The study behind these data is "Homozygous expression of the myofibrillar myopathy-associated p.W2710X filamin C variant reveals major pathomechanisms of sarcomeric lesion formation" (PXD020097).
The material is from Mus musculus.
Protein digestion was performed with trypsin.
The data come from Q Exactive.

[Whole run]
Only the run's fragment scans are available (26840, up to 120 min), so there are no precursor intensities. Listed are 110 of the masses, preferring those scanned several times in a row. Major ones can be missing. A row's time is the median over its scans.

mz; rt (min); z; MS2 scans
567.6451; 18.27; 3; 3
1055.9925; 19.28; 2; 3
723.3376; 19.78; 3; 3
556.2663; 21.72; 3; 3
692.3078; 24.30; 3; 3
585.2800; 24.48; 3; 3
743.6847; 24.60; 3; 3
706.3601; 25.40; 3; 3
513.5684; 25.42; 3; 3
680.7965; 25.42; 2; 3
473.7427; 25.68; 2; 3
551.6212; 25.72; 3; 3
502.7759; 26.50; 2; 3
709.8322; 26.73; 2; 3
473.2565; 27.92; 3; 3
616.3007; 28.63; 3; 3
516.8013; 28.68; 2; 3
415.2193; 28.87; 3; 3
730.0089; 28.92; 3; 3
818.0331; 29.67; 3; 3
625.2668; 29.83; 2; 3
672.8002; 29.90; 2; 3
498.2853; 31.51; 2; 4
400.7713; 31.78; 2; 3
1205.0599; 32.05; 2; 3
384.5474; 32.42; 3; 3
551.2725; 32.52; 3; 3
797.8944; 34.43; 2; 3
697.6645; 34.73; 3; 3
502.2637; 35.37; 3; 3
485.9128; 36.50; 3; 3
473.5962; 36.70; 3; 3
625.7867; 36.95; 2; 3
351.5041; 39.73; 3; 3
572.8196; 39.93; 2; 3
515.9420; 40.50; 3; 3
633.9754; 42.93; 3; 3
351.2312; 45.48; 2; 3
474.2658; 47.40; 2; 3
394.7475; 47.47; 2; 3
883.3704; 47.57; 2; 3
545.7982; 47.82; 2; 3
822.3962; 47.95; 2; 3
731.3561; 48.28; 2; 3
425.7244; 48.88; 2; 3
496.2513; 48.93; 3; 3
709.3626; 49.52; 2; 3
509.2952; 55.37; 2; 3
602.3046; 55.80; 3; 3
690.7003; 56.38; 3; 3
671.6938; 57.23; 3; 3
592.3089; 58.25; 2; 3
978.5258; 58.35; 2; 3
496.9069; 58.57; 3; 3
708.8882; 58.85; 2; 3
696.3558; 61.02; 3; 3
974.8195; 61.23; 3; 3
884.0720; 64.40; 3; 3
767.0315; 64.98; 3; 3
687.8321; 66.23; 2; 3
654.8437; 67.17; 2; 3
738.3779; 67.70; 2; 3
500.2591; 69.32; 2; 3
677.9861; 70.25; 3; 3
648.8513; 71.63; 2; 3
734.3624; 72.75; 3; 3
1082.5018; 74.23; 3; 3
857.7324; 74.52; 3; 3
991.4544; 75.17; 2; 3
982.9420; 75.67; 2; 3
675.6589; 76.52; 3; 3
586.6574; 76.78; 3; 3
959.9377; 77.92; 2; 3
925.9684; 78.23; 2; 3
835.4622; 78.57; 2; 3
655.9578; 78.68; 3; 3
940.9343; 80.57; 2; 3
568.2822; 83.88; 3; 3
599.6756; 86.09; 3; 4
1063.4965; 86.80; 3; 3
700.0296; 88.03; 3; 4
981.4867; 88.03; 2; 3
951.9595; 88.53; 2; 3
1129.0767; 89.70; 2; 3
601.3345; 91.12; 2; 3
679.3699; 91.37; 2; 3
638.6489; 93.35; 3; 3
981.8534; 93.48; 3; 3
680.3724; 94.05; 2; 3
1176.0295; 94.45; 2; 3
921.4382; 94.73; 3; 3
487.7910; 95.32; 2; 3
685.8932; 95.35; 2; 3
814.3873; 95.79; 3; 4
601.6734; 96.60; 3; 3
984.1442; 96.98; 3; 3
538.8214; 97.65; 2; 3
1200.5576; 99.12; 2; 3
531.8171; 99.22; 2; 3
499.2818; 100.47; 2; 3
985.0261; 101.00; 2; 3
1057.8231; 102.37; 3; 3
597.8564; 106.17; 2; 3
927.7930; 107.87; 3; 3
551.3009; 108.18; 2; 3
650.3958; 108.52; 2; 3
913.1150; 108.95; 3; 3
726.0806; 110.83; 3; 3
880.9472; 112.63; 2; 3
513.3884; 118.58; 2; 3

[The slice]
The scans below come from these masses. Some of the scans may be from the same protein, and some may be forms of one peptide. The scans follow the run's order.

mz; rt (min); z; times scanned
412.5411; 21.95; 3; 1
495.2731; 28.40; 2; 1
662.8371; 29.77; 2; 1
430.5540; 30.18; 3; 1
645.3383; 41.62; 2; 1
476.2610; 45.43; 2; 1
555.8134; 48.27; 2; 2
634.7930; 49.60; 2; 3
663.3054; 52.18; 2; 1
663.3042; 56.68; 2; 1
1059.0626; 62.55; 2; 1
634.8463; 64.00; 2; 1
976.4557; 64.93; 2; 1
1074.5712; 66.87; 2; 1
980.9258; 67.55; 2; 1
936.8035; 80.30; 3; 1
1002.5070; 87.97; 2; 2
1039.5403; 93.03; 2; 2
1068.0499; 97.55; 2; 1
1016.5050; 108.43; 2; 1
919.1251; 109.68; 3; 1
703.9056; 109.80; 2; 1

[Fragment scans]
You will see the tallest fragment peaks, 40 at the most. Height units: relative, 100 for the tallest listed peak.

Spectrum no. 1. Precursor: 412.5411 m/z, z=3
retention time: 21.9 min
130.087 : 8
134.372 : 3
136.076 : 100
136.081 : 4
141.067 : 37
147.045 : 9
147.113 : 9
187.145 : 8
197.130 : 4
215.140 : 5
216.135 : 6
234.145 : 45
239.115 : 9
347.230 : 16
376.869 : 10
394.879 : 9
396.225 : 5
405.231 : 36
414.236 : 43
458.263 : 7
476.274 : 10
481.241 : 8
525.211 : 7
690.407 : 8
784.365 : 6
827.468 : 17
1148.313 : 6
Leading candidate: not identified

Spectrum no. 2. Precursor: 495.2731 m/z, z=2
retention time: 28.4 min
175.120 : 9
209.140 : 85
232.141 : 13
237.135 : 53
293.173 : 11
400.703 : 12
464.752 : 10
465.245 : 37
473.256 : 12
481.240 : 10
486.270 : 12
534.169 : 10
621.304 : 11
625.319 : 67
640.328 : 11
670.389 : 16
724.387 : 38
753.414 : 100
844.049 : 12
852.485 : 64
Leading candidate: HVVERHGR [0.98]
Assignments:
y1	175.120
y2	232.141
y6	753.414
y7	852.485
b2	237.135
b4	465.245
a2	209.140
precursor-H2O++	486.270

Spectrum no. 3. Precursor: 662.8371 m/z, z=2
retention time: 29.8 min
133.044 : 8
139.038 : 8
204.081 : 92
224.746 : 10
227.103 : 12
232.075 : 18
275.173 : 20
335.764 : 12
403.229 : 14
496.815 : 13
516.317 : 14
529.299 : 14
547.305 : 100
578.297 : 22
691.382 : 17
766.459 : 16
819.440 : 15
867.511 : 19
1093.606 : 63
Leading candidate: C[+57.0215]APETHLIQAGK [0.99]
Assignments:
y3	275.173
y4	403.229
y5	516.317
y7	766.459
y8	867.511
y10	1093.606
y10++	547.305
b2	232.075
a1	133.044
a2	204.081
int PE	227.103
int PETHL	578.297
int PETHLI	691.382

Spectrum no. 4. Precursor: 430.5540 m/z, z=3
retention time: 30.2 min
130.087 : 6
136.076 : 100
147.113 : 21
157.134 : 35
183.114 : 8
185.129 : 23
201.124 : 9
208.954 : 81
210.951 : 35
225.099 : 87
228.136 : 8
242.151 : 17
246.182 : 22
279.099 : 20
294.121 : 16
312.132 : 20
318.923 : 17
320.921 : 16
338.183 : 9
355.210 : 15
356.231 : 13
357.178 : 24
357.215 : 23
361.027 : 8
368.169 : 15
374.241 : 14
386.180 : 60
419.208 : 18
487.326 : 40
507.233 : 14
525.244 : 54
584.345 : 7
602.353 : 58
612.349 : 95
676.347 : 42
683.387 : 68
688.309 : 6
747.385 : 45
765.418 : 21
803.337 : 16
Leading candidate: SHSGK[+27.9949]YDLQVK [0.90]
Assignments:
y1	147.113
y2	246.182
y3	374.241
y4	487.326
y5	602.353
y6	765.418
b2	225.099
b3	312.132
b5	525.244
b6	688.309
b7	803.337
y1-NH3	130.087
y3-H2O	356.231
y3-NH3	357.215
y5-H2O	584.345
b3-H2O	294.121
b5-H2O	507.233
int QV	228.136
int LQ	242.151
int YD	279.099
int DLQ	357.178
imm(Y)	136.076

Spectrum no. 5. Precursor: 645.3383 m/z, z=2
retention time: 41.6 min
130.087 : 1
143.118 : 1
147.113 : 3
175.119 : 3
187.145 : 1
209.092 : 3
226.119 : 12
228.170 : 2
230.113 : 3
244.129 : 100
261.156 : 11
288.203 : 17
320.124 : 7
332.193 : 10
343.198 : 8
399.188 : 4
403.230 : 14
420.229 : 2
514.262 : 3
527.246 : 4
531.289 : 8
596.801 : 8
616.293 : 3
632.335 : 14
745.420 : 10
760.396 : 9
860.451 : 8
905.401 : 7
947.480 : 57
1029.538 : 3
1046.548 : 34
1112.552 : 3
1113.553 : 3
Leading candidate: SK[+27.9949]VSDLTQAANK [0.85]
Assignments:
y1	147.113
y2	261.156
y3	332.193
y4	403.230
y5	531.289
y6	632.335
y7	745.420
y8	860.451
y9	947.480
y10	1046.548
b2	244.129
b3	343.198
y1-NH3	130.087
y5-NH3	514.262
b2-H2O	226.119
b5-H2O	527.246
int TQ	230.113

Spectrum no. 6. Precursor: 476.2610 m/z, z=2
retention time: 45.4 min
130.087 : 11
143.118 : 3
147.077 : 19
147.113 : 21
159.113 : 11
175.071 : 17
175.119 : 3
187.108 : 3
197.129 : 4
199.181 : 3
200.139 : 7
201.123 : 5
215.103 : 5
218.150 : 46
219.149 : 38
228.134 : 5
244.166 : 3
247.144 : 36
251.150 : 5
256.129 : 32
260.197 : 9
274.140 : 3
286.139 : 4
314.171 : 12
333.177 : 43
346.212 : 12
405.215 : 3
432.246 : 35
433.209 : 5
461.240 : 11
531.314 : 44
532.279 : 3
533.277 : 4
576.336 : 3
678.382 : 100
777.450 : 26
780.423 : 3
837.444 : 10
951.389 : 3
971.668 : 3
Leading candidate: SSVFVVDAK [0.99]
Assignments:
y1	147.113
y2	218.150
y3	333.177
y4	432.246
y5	531.314
y6	678.382
y7	777.450
b2	175.071
b3	274.140
y1-NH3	130.087
y2-H2O	200.139
y2-NH3	201.123
b3-H2O	256.129
a2	147.077
int SV-CO	159.113
int SV	187.108
int VD	215.103
int VF-CO	219.149
int VF	247.144
int VDA	286.139
int VVD	314.171
int VFV	346.212
int FVVD	461.240

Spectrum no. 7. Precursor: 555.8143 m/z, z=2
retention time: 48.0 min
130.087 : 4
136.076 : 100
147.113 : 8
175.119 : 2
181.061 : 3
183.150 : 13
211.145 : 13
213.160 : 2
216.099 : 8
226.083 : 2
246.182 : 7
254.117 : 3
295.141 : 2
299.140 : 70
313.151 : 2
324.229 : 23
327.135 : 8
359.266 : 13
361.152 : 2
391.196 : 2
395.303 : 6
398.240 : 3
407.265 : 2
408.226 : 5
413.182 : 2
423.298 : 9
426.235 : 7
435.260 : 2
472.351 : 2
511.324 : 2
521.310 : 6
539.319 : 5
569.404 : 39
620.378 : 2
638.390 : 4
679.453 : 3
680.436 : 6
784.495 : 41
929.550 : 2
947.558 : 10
Leading candidate: YYSQPILVK [0.99]
Assignments:
y1	147.113
y2	246.182
y3	359.266
y4	472.351
y5	569.404
y7	784.495
y8	947.558
b2	327.135
y1-NH3	130.087
y6-NH3	680.436
y8-H2O	929.550
a2	299.140
int PI-CO	183.150
int PI	211.145
int LV	213.160
int SQ	216.099
int SQP-H2O	295.141
int SQP	313.151
int PIL	324.229
int PILV	423.298
int SQPI	426.235
imm(Y)	136.076

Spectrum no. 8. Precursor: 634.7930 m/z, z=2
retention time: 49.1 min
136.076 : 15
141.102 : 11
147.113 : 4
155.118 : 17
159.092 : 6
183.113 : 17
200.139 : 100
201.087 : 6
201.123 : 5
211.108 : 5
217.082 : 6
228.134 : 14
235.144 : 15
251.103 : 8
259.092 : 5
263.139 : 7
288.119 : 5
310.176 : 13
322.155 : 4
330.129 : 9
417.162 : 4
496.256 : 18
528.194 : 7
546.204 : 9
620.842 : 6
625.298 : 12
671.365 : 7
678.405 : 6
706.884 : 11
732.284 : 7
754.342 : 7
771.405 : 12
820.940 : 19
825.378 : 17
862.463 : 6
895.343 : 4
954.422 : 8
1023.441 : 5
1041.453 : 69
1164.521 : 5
Leading candidate: NISEAEEWYK [0.99]
Assignments:
y1	147.113
y2	310.176
y3	496.256
y4	625.298
y5	754.342
y6	825.378
y7	954.422
y8	1041.453
b2	228.134
y8-H2O	1023.441
b2-NH3	211.108
a2	200.139
int IS-H2O	183.113
int EA	201.087
int IS	201.123
int SE	217.082
int EE	259.092
int SEA	288.119
int EAE	330.129
int SEAE	417.162
imm(Y)	136.076
imm(W)	159.092

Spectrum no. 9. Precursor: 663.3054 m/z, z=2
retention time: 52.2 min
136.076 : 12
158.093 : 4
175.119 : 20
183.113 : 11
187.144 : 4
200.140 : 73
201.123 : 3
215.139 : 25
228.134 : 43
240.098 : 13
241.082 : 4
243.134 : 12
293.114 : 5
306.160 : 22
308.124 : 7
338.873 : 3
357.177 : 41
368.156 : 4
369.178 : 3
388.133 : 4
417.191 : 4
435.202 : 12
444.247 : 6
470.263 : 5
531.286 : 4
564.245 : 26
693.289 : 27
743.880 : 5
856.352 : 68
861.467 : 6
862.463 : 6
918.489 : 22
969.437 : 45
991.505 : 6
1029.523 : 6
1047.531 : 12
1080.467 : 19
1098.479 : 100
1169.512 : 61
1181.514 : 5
Leading candidate: [+57.0215]-VAELYEEEMR [0.80]
Assignments:
y1	175.119
y2	306.160
y3	435.202
y4	564.245
y5	693.289
y6	856.352
y7	969.437
y8	1098.479
y9	1169.512
b2	228.134
b3	357.177
b4	470.263
y1-NH3	158.093
y3-H2O	417.191
y8-H2O	1080.467
a2	200.140
int EL-CO	215.139
int EL	243.134
int YE	293.114
int EEE	388.133
imm(Y)	136.076

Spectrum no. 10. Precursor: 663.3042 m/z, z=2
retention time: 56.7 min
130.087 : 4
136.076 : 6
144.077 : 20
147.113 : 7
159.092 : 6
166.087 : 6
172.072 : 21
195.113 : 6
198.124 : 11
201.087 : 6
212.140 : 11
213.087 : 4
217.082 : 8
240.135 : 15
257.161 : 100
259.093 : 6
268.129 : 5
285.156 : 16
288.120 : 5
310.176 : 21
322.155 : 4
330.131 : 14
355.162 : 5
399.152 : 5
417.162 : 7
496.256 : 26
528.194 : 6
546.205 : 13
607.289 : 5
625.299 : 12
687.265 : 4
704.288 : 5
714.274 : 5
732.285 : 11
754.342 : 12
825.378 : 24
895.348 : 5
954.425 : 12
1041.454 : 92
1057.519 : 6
Against scan 8, the neutral mass is about 57.02 Da heavier. Recurring here: scan 8's y1, y2, y3, y4, y5, y6, y7 and y8. Moved by the same mass: that scan's b2 to 285.156.
Leading candidate: [+57.0215]-NISEAEEWYK [0.85]
Assignments:
y1	147.113
y2	310.176
y3	496.256
y4	625.299
y5	754.342
y6	825.378
y7	954.425
y8	1041.454
b1	172.072
b2	285.156
y1-NH3	130.087
y4-H2O	607.289
b2-NH3	268.129
b3-NH3	355.162
a1	144.077
a2	257.161
int EA	201.087
int SE	217.082
int EE	259.093
int SEA	288.120
int EAE	330.131
int SEAE	417.162
imm(Y)	136.076
imm(W)	159.092

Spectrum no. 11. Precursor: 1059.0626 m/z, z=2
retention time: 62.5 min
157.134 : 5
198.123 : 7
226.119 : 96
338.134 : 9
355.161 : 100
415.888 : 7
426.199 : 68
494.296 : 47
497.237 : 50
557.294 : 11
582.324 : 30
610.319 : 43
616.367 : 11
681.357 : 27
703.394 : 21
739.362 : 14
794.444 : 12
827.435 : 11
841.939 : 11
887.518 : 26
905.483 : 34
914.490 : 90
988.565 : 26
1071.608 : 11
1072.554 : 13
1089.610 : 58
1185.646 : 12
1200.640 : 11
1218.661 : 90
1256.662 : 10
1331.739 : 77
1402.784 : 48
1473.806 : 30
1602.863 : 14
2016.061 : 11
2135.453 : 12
Leading candidate: no confident match

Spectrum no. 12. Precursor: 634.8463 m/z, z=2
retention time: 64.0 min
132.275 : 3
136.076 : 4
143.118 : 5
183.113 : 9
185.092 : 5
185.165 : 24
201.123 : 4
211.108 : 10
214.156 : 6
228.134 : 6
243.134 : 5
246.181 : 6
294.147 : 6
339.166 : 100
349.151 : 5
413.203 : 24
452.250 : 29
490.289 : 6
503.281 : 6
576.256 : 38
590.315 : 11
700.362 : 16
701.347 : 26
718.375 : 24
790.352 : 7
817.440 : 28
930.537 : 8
Leading candidate: unidentified

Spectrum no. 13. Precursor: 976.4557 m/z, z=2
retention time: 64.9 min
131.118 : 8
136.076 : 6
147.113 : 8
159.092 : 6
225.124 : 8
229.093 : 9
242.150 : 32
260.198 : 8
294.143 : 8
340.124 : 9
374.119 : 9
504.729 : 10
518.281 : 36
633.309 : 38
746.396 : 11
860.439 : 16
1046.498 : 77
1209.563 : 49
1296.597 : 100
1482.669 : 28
Leading candidate: IQNNWSYGENIDEELK [0.99]
Assignments:
y1	147.113
y2	260.198
y4	518.281
y5	633.309
y6	746.396
y7	860.439
y9	1046.498
y10	1209.563
y11	1296.597
y12	1482.669
b2	242.150
b2-NH3	225.124
int NN	229.093
int DEE	374.119
imm(Y)	136.076
imm(W)	159.092

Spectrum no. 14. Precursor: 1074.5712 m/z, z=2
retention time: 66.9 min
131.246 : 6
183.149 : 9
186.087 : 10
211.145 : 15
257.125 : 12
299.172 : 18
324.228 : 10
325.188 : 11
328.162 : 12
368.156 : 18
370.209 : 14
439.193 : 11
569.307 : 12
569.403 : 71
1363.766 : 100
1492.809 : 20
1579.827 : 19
Leading candidate: AINAAGASEPK[+27.9949]YYSQPILVK [0.35]
Assignments:
y5	569.403
y11	1363.766
y12	1492.809
y13	1579.827
b3	299.172
b4	370.209
b7	569.307
int PI-CO	183.149
int NA	186.087
int PI	211.145
int NAA	257.125
int PIL	324.228

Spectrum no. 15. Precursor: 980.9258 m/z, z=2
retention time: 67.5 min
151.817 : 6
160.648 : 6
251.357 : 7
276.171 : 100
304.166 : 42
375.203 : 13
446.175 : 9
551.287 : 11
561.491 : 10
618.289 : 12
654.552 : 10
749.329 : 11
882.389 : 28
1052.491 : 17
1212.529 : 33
Leading candidate: [+57.0215]-VFAENMC[+57.0215]GLSEDATMTK [0.40]
Assignments:
y5	551.287
y8	882.389
y10	1052.491
y11	1212.529
b2	304.166
b3	375.203
b5	618.289
b6	749.329
a2	276.171

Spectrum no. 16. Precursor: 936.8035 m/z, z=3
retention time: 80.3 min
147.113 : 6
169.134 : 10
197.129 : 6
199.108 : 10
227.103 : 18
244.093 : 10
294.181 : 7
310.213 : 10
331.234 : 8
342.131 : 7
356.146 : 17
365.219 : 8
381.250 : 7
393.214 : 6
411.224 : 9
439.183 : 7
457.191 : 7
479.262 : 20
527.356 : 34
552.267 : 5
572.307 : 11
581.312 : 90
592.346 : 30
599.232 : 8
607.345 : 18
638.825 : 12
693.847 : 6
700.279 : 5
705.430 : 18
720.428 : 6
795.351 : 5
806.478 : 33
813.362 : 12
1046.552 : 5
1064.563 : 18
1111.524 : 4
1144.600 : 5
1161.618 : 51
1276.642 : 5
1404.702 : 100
Leading candidate: no confident match

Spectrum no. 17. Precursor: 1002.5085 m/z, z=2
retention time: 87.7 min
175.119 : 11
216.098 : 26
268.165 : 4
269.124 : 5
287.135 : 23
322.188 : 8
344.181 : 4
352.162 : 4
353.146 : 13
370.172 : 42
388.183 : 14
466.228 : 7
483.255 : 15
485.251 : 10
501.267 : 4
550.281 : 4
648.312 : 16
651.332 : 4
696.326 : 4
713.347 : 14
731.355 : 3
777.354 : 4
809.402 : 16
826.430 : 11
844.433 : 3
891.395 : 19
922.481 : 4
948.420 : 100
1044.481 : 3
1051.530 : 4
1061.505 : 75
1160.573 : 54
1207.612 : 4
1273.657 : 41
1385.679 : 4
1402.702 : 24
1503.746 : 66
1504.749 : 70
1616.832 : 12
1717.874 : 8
Leading candidate: TNATITELVIGNEYYFR [0.99]
Assignments:
y1	175.119
y2	322.188
y3	485.251
y4	648.312
y5	777.354
y6	891.395
y7	948.420
y8	1061.505
y9	1160.573
y10	1273.657
y11	1402.702
y12	1503.746
y13	1616.832
y14	1717.874
b2	216.098
b3	287.135
b4	388.183
b5	501.267
b7	731.355
b8	844.433
y8-NH3	1044.481
y11-NH3	1385.679
b3-H2O	269.124
b4-H2O	370.172
b5-H2O	483.255
b7-H2O	713.347
b8-H2O	826.430
int ITE	344.181
y12 isotope	1504.749

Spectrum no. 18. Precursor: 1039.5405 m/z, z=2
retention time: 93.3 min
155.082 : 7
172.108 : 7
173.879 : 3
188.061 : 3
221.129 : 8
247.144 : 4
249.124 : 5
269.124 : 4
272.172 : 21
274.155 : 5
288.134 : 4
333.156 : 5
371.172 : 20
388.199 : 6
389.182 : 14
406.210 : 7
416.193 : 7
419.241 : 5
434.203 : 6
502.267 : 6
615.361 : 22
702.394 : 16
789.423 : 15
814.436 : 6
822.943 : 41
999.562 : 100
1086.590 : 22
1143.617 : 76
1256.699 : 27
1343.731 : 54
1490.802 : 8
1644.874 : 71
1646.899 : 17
Leading candidate: TFGGAPGFSLGSPLSSPVFPR [0.99]
Assignments:
y2	272.172
y3	419.241
y5	615.361
y6	702.394
y7	789.423
y9	999.562
y10	1086.590
y11	1143.617
y12	1256.699
y13	1343.731
y14	1490.802
y16	1644.874
y16++	822.943
b2	249.124
b5	434.203
y16-NH3++	814.436
b3-H2O	288.134
b5-H2O	416.193
a2	221.129
a5	406.210
int PG	155.082
int VF	247.144
int FGGA	333.156
int PGFS	389.182
int PGFSL	502.267

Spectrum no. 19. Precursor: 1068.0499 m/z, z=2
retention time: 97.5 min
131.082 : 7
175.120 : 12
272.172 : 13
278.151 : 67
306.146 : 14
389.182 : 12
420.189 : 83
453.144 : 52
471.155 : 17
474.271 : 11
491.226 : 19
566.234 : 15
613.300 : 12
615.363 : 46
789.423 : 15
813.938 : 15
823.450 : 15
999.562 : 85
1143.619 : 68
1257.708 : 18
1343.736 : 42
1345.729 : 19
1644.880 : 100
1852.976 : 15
Compared with scan 18, this peptide measures about 57.02 Da heavier. Recurring here: scan 18's y2, y5, y7, y9, y11, y13 and y16. Moved by the same mass: scan 18's b2 to 306.146, b5 to 491.226.
Leading candidate: [+57.0215]-TFGGAPGFSLGSPLSSPVFPR [0.70]
Assignments:
y1	175.120
y2	272.172
y5	615.363
y7	789.423
y9	999.562
y11	1143.619
y13	1343.736
y16	1644.880
b2	306.146
b4	420.189
b5	491.226
y16-H2O++	813.938
a1	131.082
a2	278.151
int PGFS	389.182

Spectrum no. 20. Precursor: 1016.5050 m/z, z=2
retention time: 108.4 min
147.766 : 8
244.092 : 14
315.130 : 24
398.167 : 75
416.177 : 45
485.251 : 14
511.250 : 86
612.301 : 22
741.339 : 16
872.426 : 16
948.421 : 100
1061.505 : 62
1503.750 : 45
Compared with scan 17, the neutral mass is about 27.99 Da heavier. The peaks in common include scan 17's y3, y7, y8 and y12. Moved by the same mass: scan 17's b2 to 244.092, b3 to 315.130, b4 to 416.177.
Leading candidate: [+27.9949]-TNATITELVIGNEYYFR [0.85]
Assignments:
y3	485.251
y7	948.421
y8	1061.505
y12	1503.750
b2	244.092
b3	315.130
b4	416.177
b4-H2O	398.167
b5-H2O	511.250
b6-H2O	612.301
b7-H2O	741.339

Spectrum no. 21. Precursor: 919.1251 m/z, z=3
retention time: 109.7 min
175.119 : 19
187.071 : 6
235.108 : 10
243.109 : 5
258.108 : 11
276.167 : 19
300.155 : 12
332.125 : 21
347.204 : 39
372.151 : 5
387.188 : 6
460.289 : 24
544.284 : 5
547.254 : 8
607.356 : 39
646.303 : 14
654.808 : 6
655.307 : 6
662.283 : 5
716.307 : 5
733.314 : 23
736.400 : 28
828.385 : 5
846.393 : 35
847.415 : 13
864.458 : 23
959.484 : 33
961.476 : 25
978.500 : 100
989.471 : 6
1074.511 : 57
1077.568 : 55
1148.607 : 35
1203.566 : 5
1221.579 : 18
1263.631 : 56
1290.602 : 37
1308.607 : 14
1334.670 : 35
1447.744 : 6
Leading candidate: APSYGAGELLDFSLADAVNQEFLATR [0.99]
Assignments:
y1	175.119
y2	276.167
y3	347.204
y4	460.289
y5	607.356
y6	736.400
y7	864.458
y8	978.500
y9	1077.568
y10	1148.607
y11	1263.631
y12	1334.670
y13	1447.744
b6	547.254
b8	733.314
b9	846.393
b10	959.484
b11	1074.511
b12	1221.579
b13	1308.607
y8-NH3	961.476
b9-H2O	828.385
b12-H2O	1203.566
b13-H2O	1290.602
int GE	187.071
int FS	235.108
int NQ	243.109
int QE	258.108
int GEL	300.155
int NQE	372.151
int SLAD	387.188

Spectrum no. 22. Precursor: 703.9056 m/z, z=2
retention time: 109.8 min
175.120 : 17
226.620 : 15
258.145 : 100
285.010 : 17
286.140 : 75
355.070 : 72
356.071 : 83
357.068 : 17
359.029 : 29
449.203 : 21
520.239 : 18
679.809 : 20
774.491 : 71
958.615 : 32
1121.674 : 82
Leading candidate: [+57.0215]-DLYALYPLLIR [0.70]
Assignments:
y1	175.120
y6	774.491
y8	958.615
y9	1121.674
b2	286.140
b3	449.203
b4	520.239
a2	258.145

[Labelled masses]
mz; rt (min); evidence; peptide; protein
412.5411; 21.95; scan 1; unknown; -
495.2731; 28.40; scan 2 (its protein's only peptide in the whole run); HVVERHGR; Sltm (rests on one peptide)
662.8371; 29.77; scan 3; C[+57.0215]APETHLIQAGK; Ryr1
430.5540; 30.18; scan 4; SHSGK[+27.9949]YDLQVK; Mybpc1
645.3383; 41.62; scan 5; SK[+27.9949]VSDLTQAANK; Des
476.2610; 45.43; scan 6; SSVFVVDAK; Myh1 (or a close relative)
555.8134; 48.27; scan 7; YYSQPILVK; Mybpc1
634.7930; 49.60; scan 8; NISEAEEWYK; Des
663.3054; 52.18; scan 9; [+57.0215]-VAELYEEEMR (uncertain); Des, if the peptide is right
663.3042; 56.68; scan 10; [+57.0215]-NISEAEEWYK; Des
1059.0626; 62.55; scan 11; unknown; -
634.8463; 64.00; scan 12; unknown; -
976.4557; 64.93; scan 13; IQNNWSYGENIDEELK; Ryr1
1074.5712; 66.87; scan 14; AINAAGASEPK[+27.9949]YYSQPILVK (only a guess); Mybpc1, if the peptide is right
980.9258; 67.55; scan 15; [+57.0215]-VFAENMC[+57.0215]GLSEDATMTK (only a guess); Mybpc1, if the peptide is right
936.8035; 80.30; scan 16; unknown; -
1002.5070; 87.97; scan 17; TNATITELVIGNEYYFR; Mybpc1
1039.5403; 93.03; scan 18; TFGGAPGFSLGSPLSSPVFPR; Des
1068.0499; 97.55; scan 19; [+57.0215]-TFGGAPGFSLGSPLSSPVFPR (uncertain); Des, if the peptide is right
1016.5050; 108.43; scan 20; [+27.9949]-TNATITELVIGNEYYFR; Mybpc1
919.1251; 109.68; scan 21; APSYGAGELLDFSLADAVNQEFLATR; Des
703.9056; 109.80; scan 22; [+57.0215]-DLYALYPLLIR (uncertain); Ryr1, if the peptide is right

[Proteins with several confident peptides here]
- Scans 3 and 13: 2 peptides of Ryanodine receptor 1 (Ryr1, E9PZQ0). These scans cover residues 2437-2448 and 2772-2787 of its 5035 residues. Scan 22 may belong here too.
- Scans 4, 7, 17 and 20: 3 peptides of Myosin-binding protein C, slow-type (Mybpc1, Q6P6L5). These scans cover residues 806-814, 887-897 and 971-987 of its 1124 residues. Scans 14 and 15 may belong here too.
- Scans 5, 8, 10, 18 and 21: 4 peptides of Desmin (Des, P31001). These scans cover residues 17-37, 79-104 and 287-308 of its 469 residues. Scans 9 and 19 may belong here too.